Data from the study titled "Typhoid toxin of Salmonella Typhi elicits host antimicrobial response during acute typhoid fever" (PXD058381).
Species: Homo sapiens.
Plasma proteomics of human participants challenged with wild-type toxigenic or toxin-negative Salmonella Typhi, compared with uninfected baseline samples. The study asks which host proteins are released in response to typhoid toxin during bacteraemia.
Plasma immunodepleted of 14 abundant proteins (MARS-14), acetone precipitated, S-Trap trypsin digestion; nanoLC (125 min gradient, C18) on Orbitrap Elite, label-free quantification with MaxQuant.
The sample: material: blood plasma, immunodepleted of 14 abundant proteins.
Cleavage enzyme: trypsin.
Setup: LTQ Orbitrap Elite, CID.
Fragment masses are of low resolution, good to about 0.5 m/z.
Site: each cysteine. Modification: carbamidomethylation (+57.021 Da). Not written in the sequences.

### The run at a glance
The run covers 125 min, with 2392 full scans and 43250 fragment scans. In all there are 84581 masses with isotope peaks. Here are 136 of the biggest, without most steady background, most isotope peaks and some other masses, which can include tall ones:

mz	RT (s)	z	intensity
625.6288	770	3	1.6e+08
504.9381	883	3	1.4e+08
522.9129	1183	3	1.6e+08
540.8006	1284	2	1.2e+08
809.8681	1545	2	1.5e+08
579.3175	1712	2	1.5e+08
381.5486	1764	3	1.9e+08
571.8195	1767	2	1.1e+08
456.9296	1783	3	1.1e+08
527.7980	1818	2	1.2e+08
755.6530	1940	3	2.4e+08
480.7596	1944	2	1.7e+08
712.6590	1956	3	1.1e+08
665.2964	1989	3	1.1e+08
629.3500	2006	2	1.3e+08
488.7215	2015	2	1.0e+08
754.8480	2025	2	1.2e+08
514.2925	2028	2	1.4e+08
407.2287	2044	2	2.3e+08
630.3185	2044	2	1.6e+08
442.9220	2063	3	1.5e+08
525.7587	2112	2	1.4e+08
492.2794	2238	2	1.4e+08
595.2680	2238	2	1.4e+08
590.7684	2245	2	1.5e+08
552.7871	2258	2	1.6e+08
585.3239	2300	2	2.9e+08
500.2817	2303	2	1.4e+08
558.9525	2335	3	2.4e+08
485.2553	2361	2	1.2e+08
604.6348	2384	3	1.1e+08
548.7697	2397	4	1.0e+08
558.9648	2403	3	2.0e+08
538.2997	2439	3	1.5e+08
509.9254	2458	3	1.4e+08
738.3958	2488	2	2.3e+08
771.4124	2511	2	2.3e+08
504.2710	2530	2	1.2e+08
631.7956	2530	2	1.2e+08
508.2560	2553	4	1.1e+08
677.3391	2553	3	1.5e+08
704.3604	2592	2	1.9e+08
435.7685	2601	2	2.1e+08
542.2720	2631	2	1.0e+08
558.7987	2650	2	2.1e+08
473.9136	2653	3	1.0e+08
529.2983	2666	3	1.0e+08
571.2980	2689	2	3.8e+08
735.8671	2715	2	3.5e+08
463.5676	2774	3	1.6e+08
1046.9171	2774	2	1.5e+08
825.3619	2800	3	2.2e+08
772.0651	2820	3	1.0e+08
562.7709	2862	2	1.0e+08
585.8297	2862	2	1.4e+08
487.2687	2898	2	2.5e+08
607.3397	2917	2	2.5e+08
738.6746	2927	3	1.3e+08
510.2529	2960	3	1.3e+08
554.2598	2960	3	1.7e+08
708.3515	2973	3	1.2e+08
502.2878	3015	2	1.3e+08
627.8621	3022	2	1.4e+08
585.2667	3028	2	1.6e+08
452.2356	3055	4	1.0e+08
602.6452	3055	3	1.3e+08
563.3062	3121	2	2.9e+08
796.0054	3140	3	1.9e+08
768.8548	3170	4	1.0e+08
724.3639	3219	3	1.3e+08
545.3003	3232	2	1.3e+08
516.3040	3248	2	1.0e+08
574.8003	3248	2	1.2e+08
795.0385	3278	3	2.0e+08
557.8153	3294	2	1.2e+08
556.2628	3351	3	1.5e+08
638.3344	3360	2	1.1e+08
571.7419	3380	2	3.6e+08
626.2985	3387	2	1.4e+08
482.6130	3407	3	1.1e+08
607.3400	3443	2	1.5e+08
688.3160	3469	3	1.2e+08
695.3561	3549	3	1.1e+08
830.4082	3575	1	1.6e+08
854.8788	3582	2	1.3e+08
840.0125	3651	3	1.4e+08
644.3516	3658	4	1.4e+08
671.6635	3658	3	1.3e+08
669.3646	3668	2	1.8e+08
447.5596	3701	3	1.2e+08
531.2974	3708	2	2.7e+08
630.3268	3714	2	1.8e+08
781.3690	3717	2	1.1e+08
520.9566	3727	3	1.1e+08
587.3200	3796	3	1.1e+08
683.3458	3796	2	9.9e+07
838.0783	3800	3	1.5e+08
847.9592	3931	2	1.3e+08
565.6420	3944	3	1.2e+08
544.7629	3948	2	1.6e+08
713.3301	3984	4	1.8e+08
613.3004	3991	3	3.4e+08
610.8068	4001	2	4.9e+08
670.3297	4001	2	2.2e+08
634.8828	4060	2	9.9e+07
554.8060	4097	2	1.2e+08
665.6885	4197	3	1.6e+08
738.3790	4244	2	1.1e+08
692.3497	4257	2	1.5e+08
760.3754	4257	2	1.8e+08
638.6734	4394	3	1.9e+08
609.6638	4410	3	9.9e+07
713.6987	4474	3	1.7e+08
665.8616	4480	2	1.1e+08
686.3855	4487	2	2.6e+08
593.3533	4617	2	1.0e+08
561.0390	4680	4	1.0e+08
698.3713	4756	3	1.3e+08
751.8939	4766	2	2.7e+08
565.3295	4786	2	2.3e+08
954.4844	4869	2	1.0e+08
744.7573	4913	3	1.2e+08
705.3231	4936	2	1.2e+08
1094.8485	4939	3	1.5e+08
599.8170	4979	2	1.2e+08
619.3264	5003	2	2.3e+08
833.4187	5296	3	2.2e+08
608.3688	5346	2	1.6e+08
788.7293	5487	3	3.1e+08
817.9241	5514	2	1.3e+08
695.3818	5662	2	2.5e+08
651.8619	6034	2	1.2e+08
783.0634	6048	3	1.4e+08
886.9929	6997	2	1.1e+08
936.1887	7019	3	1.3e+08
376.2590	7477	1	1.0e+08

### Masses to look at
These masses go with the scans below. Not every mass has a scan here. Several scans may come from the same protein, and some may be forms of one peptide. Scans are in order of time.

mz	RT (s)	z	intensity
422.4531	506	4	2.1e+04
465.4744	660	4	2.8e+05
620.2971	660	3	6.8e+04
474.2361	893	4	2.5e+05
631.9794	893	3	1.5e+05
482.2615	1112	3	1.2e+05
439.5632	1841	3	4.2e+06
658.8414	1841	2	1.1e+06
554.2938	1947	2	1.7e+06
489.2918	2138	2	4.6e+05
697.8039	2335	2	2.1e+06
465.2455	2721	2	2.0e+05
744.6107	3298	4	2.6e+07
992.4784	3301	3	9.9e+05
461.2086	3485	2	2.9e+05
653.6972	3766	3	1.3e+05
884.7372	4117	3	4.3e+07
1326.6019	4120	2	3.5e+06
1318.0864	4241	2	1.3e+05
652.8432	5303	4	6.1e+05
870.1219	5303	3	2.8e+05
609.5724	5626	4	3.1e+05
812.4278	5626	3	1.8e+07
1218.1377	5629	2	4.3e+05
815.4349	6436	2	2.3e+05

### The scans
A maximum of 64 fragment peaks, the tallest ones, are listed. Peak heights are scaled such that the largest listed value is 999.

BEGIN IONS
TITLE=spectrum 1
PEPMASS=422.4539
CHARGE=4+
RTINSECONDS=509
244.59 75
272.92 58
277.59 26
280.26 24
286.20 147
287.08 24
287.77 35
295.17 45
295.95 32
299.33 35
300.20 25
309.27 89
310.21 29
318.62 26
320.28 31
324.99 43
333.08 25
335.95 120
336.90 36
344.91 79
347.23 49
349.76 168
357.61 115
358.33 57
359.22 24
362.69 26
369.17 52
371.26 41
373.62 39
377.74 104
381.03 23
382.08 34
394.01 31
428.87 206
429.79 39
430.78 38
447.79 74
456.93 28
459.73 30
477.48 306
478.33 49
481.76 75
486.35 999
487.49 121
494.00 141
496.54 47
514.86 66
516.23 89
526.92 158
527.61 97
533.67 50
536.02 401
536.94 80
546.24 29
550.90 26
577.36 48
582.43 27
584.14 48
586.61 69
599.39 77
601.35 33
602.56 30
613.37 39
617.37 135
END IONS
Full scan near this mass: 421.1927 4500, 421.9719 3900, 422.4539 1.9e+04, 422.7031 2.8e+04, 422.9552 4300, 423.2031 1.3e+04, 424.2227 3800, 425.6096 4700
Peptide call: AHCFTVDDKEHSIK
How sure: very high
Annotation:
- b5(2+), 309.27
- y3, 347.23
- y9(3+), 357.61
- b3, 369.17
- y7(2+), 428.87
- y8-H2O(2+), 477.48
- y8(2+), 486.35
- b4, 516.23
- y9-H2O(2+), 526.92
- y9(2+), 536.02
- y5, 613.37
- b5, 617.37

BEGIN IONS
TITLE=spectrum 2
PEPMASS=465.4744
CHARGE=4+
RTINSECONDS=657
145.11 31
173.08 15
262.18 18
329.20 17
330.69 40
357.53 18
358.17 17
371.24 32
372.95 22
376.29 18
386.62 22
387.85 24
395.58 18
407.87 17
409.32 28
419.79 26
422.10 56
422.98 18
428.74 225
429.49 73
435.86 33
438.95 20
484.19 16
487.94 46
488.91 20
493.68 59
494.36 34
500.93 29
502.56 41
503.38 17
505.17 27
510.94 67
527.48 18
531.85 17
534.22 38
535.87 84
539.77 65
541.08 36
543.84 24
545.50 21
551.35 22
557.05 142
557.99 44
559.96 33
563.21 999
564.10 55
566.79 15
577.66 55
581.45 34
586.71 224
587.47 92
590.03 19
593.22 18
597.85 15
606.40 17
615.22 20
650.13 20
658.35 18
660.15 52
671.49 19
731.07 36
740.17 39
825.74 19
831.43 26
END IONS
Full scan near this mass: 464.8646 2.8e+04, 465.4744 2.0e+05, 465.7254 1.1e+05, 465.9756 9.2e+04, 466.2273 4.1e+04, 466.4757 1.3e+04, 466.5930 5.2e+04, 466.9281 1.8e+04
Compared with scan 1, this peptide measures about 172.08 Da heavier. The peaks in common include that scan's y7(2+) and y9(2+). Moved by the same mass: that scan's b3 to 541.08 (b5 here).
Peptide call: TAAHCFTVDDKEHSIK
How sure: very high
Annotation:
- a2, 145.11
- y7(2+), 428.74
- y9(2+), 535.87
- b5, 541.08
- y14-H2O(3+), 557.05
- b10(2+), 559.96
- y14(3+), 563.21
- y10(2+) or y15(3+), 586.71

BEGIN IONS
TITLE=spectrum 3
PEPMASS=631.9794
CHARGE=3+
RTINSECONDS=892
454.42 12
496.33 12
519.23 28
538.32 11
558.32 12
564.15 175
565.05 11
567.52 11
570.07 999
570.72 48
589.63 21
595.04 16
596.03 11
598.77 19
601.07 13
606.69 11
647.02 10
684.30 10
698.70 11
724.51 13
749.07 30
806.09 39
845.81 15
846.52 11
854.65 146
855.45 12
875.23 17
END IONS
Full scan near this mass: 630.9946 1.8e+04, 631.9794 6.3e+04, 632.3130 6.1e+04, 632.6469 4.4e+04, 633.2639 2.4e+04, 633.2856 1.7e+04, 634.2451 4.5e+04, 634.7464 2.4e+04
Peptide call: ADPNTCRGDSGGPLIVHK
How sure: high
Annotation:
- y16-H2O(3+), 564.15
- y16(3+), 570.07
- y14(2+), 749.07
- y16(2+), 854.65

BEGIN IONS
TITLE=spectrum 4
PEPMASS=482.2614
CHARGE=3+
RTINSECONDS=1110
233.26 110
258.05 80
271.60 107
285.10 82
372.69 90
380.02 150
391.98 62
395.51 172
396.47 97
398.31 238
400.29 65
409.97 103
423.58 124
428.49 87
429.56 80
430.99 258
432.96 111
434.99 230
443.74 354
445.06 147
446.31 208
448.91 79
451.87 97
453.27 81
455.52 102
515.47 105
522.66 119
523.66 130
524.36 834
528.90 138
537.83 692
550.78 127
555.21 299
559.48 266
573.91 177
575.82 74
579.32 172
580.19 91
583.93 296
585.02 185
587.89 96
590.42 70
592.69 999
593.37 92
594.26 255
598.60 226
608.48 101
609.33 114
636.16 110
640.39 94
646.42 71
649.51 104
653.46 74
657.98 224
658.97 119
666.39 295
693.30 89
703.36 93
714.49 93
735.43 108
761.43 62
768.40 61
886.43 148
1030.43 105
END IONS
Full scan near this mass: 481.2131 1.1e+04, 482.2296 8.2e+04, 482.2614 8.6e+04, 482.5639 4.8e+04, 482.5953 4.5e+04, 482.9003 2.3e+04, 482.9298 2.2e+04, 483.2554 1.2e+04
Peptide call: LFHPNYNINGKK
How sure: very high
Annotation:
- a2, 233.26
- b3, 398.31
- b7(2+), 443.74
- y4, 446.31
- y9(2+), 524.36
- y5, 559.48
- y10(2+), 592.69
- b5, 609.33
- y11(2+), 666.39
- b7, 886.43

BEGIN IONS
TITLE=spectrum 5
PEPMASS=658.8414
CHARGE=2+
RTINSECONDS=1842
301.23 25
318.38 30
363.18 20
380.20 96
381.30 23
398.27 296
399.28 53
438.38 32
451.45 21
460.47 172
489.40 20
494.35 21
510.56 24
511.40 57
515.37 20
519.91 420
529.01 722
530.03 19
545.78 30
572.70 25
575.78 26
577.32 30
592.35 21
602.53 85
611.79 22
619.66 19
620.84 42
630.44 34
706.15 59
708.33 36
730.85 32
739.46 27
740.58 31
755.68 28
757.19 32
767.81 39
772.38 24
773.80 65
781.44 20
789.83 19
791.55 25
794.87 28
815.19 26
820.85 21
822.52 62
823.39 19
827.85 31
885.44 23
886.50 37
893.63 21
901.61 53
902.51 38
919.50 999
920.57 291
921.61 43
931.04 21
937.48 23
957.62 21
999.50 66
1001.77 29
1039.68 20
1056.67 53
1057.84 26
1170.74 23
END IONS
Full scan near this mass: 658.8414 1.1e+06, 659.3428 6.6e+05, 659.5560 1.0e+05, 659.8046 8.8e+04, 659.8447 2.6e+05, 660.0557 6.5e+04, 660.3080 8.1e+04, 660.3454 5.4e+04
Relative to scan 4, the neutral mass is about 128.09 Da lighter. The peaks in common include that scan's b3 and b7. Shifted by that mass, divided by the ion's charge: that scan's y9(2+) to 460.47 (y8(2+) here), y10(2+) to 529.01 (y9(2+) here), y11(2+) to 602.53 (y10(2+) here).
Peptide call: LFHPNYNINGK
How sure: very high
Annotation:
- y3-NH3, 301.23
- b3-H2O, 380.20
- b3-H2O M+1, 381.30
- b3, 398.27
- b3 M+1, 399.28
- y8(2+), 460.47
- y9(2+), 529.01
- b5-NH3, 592.35
- y10(2+), 602.53
- y6, 708.33
- b6, 772.38
- y7, 822.52
- y7 M+1, 823.39
- b7, 886.50
- y8, 919.50
- y8 M+1, 920.57
- b8, 999.50
- b10, 1170.74

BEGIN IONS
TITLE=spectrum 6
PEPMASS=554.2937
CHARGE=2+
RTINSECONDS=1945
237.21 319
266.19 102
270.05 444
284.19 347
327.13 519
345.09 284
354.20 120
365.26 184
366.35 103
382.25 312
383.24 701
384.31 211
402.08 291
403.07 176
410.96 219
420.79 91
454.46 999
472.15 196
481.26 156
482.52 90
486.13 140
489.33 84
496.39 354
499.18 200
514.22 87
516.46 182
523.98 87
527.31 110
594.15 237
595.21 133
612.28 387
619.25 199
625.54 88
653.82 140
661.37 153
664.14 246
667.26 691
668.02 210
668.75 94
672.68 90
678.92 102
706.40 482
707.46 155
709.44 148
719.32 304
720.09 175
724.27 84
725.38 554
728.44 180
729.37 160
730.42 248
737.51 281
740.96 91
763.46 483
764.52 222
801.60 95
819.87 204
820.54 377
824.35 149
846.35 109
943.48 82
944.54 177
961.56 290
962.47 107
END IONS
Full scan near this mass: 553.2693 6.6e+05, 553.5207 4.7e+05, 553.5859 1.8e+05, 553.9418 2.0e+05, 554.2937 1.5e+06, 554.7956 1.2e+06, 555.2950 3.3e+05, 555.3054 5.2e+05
Peptide call: (+27.99)-GDSGGPLIVHK
How sure: high
Annotation:
- y2-H2O, 266.19
- b3-H2O, 270.05
- y2, 284.19
- b4-H2O, 327.13
- b4, 345.09
- y3-H2O, 365.26
- y7(2+), 382.25
- y3, 383.24
- y3 M+1, 384.31
- b5, 402.08
- y8(2+), 410.96
- y9(2+), 454.46
- b6-H2O or b10(2+), 481.26
- y4, 496.39
- b6, 499.18
- b7, 612.28
- y6, 706.40
- y6 M+1, 707.46
- b8, 725.38
- y7, 763.46
- y7 M+1, 764.52
- y8, 820.54
- b9, 824.35
- b10-H2O, 943.48
- b10, 961.56
- b10 M+1, 962.47

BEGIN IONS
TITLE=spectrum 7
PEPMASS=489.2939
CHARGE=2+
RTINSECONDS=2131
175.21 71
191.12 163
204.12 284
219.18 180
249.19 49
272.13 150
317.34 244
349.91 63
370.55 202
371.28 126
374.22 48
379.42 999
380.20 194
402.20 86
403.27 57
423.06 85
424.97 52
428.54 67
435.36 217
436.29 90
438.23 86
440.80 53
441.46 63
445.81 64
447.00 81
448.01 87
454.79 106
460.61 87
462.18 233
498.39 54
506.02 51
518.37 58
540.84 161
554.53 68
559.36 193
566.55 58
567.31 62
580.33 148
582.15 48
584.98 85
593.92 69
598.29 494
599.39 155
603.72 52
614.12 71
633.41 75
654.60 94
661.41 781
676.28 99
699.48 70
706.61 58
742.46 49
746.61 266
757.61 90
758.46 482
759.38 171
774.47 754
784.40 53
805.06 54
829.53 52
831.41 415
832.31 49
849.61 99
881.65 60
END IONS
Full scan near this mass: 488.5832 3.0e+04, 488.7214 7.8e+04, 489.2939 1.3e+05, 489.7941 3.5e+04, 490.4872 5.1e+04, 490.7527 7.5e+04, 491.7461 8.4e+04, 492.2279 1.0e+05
Peptide call: RDLLYIGK
How sure: high
Annotation:
- y2, 204.12
- b2, 272.13
- y3, 317.34
- b4, 498.39
- a5, 633.41
- b5, 661.41
- b6, 774.47
- b7, 831.41
- b7 M+1, 832.31

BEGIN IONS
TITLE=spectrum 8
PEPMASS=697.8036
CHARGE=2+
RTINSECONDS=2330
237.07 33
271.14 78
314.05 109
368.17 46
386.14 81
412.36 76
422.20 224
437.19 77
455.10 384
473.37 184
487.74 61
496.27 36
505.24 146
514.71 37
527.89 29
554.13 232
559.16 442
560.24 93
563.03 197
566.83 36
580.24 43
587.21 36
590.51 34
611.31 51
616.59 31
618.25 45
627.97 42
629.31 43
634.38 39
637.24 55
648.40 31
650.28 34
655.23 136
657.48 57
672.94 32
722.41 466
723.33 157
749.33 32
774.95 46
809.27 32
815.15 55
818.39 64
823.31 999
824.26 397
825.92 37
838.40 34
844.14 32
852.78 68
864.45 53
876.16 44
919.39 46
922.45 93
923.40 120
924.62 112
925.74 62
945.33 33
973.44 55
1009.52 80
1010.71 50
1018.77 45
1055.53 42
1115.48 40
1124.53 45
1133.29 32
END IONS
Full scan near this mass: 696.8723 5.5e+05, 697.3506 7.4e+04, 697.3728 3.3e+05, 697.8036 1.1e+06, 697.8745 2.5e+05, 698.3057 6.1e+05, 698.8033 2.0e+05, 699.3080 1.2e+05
Peptide call: (+27.99)-LEDSVTYHCSR
How sure: high
Annotation:
- b2, 271.14
- b3-H2O, 368.17
- b3, 386.14
- y3, 422.20
- b4-H2O, 455.10
- b4, 473.37
- y8(2+), 505.24
- b5-H2O or y9-H2O(2+), 554.13
- y4, 559.16
- y4 M+1, 560.24
- y9(2+), 563.03
- b6-H2O, 655.23
- y5, 722.41
- y5 M+1, 723.33
- b7-H2O, 818.39
- y6, 823.31
- y6 M+1, 824.26
- y7, 922.45
- b8, 973.44
- y8, 1009.52
- y8 M+1, 1010.71
- b9-H2O, 1115.48
- y9, 1124.53

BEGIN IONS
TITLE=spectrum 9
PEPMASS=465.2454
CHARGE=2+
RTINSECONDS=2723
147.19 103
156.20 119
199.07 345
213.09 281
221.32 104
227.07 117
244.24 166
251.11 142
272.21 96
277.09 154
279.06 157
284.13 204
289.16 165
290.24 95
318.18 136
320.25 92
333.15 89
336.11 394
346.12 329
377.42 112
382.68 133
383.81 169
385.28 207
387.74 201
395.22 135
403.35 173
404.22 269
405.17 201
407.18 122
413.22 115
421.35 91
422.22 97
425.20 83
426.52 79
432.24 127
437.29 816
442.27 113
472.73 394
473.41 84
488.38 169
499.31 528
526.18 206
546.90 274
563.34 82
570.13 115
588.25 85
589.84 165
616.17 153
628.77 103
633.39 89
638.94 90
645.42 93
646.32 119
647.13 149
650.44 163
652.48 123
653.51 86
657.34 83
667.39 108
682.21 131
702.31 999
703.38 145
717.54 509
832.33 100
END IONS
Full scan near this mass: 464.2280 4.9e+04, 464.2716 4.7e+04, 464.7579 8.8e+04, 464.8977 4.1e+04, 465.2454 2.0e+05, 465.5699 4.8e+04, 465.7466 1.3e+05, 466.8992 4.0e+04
Peptide call: PDAFGGLPR
How sure: very high
Annotation:
- b2, 213.09
- y2, 272.21
- b3, 284.13
- y3, 385.28
- b4-H2O, 413.22
- y4, 442.27
- y5, 499.31
- y6, 646.32
- y7, 717.54
- y8, 832.33

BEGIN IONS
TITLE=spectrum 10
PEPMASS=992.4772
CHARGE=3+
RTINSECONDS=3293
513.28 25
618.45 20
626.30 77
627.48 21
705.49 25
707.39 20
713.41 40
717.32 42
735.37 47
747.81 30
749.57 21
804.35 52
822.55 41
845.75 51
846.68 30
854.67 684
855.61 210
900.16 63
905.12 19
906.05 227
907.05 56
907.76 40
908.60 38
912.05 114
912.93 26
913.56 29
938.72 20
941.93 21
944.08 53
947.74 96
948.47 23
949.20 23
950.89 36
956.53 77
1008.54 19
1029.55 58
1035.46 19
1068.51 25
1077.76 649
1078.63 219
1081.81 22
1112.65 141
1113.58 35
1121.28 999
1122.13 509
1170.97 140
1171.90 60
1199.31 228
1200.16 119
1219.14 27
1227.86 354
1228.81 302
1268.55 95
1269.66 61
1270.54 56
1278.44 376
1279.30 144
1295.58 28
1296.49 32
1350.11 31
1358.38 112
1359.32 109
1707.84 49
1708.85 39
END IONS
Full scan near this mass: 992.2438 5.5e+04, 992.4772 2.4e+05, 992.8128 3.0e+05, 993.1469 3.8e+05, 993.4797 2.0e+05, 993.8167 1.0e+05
Peptide call: FLCTGGVSPYADPNTCRGDSGGPLIVHK
How sure: very high
Annotation:
- b7-H2O, 717.32
- b7, 735.37
- b8-H2O, 804.35
- b8, 822.55
- y16(2+), 854.67
- y26(3+), 906.05
- y17(2+), 912.05
- y18(2+), 947.74
- b17(2+), 949.20
- y20(2+), 1077.76
- y21(2+), 1121.28
- y22(2+), 1170.97
- y23(2+), 1199.31
- y24(2+), 1227.86
- b12, 1268.55
- b12 M+1, 1269.66
- y25(2+), 1278.44
- y26(2+), 1358.38
- y16, 1707.84
- y16 M+1, 1708.85

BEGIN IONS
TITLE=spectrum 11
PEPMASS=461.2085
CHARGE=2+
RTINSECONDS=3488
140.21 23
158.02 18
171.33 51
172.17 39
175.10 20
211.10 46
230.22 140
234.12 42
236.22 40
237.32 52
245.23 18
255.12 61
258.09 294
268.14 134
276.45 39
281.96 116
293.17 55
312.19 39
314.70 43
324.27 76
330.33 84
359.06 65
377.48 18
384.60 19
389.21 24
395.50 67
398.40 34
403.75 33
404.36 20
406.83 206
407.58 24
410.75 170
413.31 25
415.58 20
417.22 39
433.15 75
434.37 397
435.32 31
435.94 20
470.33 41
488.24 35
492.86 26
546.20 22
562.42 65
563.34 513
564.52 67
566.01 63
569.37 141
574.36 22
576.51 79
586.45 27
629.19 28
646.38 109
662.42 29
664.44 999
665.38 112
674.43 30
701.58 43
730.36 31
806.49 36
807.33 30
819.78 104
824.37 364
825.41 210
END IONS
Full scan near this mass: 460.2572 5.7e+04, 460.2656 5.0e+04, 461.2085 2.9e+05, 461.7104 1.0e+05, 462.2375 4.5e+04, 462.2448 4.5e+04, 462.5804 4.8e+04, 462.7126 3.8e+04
Peptide call: PCTEGTTR
How sure: very high
Annotation:
- y1, 175.10
- a2, 230.22
- b2, 258.09
- b3, 359.06
- y4-NH3, 417.22
- y4, 434.37
- y4 M+1, 435.32
- b4-H2O, 470.33
- b4, 488.24
- y5, 563.34
- y5 M+1, 564.52
- b6, 646.38
- y6, 664.44
- y6 M+1, 665.38
- y7-H2O, 806.49
- y7, 824.37
- y7 M+1, 825.41

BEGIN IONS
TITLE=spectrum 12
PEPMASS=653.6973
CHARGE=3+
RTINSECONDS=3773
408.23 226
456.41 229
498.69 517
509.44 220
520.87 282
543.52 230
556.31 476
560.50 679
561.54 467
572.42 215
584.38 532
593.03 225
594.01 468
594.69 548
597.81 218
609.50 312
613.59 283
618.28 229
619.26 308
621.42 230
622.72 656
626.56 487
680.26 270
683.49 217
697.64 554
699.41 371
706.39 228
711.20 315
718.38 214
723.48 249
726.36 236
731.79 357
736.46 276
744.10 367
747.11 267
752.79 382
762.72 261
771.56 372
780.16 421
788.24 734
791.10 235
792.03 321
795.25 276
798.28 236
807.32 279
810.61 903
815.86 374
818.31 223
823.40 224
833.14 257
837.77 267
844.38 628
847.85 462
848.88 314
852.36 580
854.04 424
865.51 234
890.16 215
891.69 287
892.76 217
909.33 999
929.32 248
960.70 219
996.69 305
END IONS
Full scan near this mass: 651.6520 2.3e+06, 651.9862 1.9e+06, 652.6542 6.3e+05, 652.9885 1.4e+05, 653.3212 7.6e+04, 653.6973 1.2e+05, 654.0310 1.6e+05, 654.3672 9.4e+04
Peptide call: AALESLHLQGNQLQALPR
How sure: very high
Annotation:
- y4, 456.41
- y9(2+), 498.69
- y5, 584.38
- y11(2+), 619.26
- y6, 697.64
- b14(2+), 752.79
- y14(2+) or b15(2+), 788.24
- b16(2+), 844.38
- y15(2+), 852.36
- y16(2+), 909.33
- y9, 996.69

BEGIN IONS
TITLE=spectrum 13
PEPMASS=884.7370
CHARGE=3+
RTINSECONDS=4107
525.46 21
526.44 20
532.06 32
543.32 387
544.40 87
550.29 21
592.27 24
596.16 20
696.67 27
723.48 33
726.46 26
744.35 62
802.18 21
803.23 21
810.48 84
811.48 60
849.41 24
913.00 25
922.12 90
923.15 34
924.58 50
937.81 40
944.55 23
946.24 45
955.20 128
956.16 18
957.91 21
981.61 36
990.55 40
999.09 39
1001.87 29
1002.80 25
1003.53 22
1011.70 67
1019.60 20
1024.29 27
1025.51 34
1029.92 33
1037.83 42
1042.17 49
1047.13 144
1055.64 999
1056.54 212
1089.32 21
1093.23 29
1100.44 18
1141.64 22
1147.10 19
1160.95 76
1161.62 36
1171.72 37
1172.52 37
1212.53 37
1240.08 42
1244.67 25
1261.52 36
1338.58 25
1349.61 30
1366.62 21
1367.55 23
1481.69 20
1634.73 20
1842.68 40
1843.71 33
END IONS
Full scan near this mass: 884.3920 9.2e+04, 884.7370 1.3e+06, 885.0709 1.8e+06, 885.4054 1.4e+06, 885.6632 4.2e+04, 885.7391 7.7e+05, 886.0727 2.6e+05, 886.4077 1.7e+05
Peptide call: WSGQTAICDNGAGYCSNPGIPIGTR
How sure: high
Annotation:
- y5, 543.32
- y5 M+1, 544.40
- b7, 744.35
- y8, 810.48
- b17-H2O(2+), 913.00
- b17(2+), 922.12
- y9, 924.58
- y18(2+), 955.20
- b19(2+), 999.09
- y20(2+), 1047.13
- b20(2+), 1055.64
- y22(2+), 1161.62
- y11, 1171.72
- b11-H2O, 1172.52
- b12, 1261.52
- b14, 1481.69
- b17, 1842.68
- b17 M+1, 1843.71

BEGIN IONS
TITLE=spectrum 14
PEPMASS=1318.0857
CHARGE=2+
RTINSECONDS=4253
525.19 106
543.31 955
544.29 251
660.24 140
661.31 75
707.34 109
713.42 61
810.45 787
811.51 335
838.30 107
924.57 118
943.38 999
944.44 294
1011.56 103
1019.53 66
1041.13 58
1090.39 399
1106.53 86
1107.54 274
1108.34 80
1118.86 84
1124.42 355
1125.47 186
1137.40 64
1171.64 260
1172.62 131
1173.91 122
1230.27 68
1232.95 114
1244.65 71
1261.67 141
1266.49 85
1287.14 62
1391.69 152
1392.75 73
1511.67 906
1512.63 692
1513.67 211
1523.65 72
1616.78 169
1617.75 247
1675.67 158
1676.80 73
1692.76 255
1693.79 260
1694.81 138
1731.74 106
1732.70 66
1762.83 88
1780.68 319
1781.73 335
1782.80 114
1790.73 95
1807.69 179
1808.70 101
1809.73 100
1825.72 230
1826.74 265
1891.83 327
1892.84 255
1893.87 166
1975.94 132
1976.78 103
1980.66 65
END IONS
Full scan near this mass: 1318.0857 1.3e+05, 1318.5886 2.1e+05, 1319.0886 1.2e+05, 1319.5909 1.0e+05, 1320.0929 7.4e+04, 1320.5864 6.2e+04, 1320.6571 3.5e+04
Peptide call: WSGQTAICDN(-17.03)GAGYCSNPGIPIGTR
How sure: very low
Annotation:
- y5, 543.31
- y5 M+1, 544.29
- y7, 713.42
- y8, 810.45
- y8 M+1, 811.51
- y9, 924.57
- y10, 1011.56
- b9, 1019.53
- y11, 1171.64
- y11 M+1, 1172.62
- b12, 1244.65
- y13, 1391.69
- y13 M+1, 1392.75
- y16, 1616.78
- y17, 1731.74
- y17 M+1, 1732.70
- b17-H2O, 1807.69
- b17, 1825.72
- b17 M+1, 1826.74
- y18, 1891.83
- y18 M+1, 1892.84

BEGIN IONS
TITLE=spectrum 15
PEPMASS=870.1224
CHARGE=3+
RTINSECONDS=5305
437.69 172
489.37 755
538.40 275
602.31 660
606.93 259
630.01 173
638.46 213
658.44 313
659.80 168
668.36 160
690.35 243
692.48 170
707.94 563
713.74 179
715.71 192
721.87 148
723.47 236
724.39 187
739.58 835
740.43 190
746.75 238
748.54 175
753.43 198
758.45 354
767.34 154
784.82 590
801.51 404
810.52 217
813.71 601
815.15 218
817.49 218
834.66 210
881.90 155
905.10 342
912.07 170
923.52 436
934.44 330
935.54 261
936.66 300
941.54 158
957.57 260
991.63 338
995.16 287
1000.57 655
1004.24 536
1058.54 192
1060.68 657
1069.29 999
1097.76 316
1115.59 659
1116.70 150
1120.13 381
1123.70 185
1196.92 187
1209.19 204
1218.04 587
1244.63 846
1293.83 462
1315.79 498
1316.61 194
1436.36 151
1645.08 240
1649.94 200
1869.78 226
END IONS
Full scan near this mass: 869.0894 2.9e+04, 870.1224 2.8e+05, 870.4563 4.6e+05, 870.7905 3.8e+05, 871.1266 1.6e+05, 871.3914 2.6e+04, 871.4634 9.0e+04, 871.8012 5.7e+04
Peptide call: GLSLTHNQLETVAEGTFAHLSNLR
How sure: very high
Annotation:
- y4, 489.37
- y5, 602.31
- b12-H2O(2+), 638.46
- y12(2+), 658.44
- y13(2+), 707.94
- b7, 723.47
- y6, 739.58
- y6 M+1, 740.43
- y14(2+), 758.45
- y21(3+), 784.82
- y7, 810.52
- y22(3+), 813.71
- b16-H2O(2+), 817.49
- y8, 957.57
- b19-H2O(2+), 995.16
- y18(2+), 1000.57
- b19(2+), 1004.24
- y9, 1058.54
- b20(2+), 1060.68
- y19(2+), 1069.29
- y10, 1115.59
- y10 M+1, 1116.70
- b23(2+), 1218.04
- y11, 1244.63
- b12, 1293.83
- y12, 1315.79
- y12 M+1, 1316.61
- y15, 1645.08
- b18, 1869.78

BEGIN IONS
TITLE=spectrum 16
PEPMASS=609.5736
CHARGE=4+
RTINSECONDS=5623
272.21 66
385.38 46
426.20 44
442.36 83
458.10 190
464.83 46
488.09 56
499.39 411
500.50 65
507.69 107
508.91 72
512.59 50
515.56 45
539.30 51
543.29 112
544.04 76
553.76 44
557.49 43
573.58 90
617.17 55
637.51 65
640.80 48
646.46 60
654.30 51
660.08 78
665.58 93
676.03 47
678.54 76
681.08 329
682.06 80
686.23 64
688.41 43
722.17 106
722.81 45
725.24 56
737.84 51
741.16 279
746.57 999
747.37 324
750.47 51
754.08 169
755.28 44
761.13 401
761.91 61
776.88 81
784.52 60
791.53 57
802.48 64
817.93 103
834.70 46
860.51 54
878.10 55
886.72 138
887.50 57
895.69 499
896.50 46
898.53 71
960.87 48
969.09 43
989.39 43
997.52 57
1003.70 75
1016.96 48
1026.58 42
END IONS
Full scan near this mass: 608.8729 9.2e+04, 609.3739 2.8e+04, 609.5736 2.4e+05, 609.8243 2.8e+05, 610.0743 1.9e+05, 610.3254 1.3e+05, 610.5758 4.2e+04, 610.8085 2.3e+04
Relative to scan 9, this peptide measures about 1505.79 Da heavier. Recurring here: that scan's y2, y3, y4, y5 and y6.
Peptide call: VVFLNTQLCQFRPDAFGGLPR
How sure: very high
Annotation:
- y2, 272.21
- y3, 385.38
- y4, 442.36
- y5, 499.39
- y5 M+1, 500.50
- y13(3+), 507.69
- y10(2+), 543.29
- b5, 573.58
- y6, 646.46
- y12(2+), 681.08
- y19(3+), 746.57
- b12(2+), 754.08
- y13(2+), 761.13
- b7-H2O, 784.52
- b15-H2O(2+), 886.72
- b15(2+), 895.69
- b8-NH3, 898.53
- b16(2+), 969.09

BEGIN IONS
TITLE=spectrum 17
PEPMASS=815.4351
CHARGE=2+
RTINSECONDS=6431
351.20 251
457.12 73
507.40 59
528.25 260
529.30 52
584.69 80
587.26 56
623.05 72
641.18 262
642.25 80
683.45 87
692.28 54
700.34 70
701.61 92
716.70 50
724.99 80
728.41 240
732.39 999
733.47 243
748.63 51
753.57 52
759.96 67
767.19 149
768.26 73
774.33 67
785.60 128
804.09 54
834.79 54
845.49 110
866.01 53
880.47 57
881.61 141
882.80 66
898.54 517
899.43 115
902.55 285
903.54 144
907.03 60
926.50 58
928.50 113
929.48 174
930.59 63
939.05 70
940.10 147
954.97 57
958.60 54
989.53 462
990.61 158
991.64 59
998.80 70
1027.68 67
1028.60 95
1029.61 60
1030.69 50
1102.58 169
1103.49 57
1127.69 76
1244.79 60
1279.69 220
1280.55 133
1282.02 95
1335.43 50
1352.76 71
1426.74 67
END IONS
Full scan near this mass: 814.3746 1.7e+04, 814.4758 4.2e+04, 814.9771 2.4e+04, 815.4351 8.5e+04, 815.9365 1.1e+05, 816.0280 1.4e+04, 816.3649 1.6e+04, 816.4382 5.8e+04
Peptide call: (+27.99)-LSNNALSGLPQGVFGK
How sure: high
Annotation:
- y3, 351.20
- b4, 457.12
- y5, 507.40
- b5, 528.25
- b5 M+1, 529.30
- y12(2+), 587.26
- a7, 700.34
- y14(2+), 701.61
- b7, 728.41
- y7, 732.39
- y7 M+1, 733.47
- y8, 845.49
- b9-H2O, 880.47
- b9, 898.54
- b9 M+1, 899.43
- y9, 902.55
- y9 M+1, 903.54
- y10, 989.53
- y10 M+1, 990.61
- y11, 1102.58
- y11 M+1, 1103.49
- b13, 1279.69
- b13 M+1, 1280.55
- b14, 1426.74

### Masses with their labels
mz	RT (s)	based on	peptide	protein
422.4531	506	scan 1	AHCFTVDDKEHSIK	CFB
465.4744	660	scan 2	TAAHCFTVDDKEHSIK	CFB
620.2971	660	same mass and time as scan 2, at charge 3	TAAHCFTVDDKEHSIK	CFB
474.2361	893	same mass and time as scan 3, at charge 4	ADPNTCRGDSGGPLIVHK	CFB
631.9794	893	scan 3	ADPNTCRGDSGGPLIVHK	CFB
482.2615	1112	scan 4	LFHPNYNINGKK	CFB
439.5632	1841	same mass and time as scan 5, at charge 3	LFHPNYNINGK	CFB
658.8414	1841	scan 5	LFHPNYNINGK	CFB
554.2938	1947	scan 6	(+27.99)-GDSGGPLIVHK	CFB
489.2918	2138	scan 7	RDLLYIGK	CFB
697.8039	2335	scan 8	(+27.99)-LEDSVTYHCSR	CFB
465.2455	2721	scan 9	PDAFGGLPR	CPN2
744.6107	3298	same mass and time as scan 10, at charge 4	FLCTGGVSPYADPNTCRGDSGGPLIVHK	CFB
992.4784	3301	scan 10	FLCTGGVSPYADPNTCRGDSGGPLIVHK	CFB
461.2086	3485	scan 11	PCTEGTTR	CFB
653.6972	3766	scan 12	AALESLHLQGNQLQALPR	CPN2
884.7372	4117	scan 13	WSGQTAICDNGAGYCSNPGIPIGTR	CFB
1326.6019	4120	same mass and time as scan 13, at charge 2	WSGQTAICDNGAGYCSNPGIPIGTR	CFB
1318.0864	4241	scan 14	WSGQTAICDN(-17.03)GAGYCSNPGIPIGTR (only a guess)	CFB, if the peptide is right
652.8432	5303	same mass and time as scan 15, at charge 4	GLSLTHNQLETVAEGTFAHLSNLR	CPN2
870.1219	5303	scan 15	GLSLTHNQLETVAEGTFAHLSNLR	CPN2
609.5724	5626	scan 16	VVFLNTQLCQFRPDAFGGLPR	CPN2
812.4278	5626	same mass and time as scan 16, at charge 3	VVFLNTQLCQFRPDAFGGLPR	CPN2
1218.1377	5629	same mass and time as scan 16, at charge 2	VVFLNTQLCQFRPDAFGGLPR	CPN2
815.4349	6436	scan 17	(+27.99)-LSNNALSGLPQGVFGK	CPN2

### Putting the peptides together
- Scans 1, 2, 3, 4, 5, 6, 7, 8, 10, 11 and 13: 11 peptides of Complement factor B (CFB, P00751). These scans cover residues 151-175, 183-193, 406-413, 523-538, 554-565, 598-605 and 680-707 of its 764 residues. Scan 14 may belong here too.
- Scans 9, 12, 15, 16 and 17: 5 peptides of Carboxypeptidase N subunit 2 (CPN2, P22792). These scans cover residues 78-98, 145-162, 200-215 and 293-316 of its 545 residues.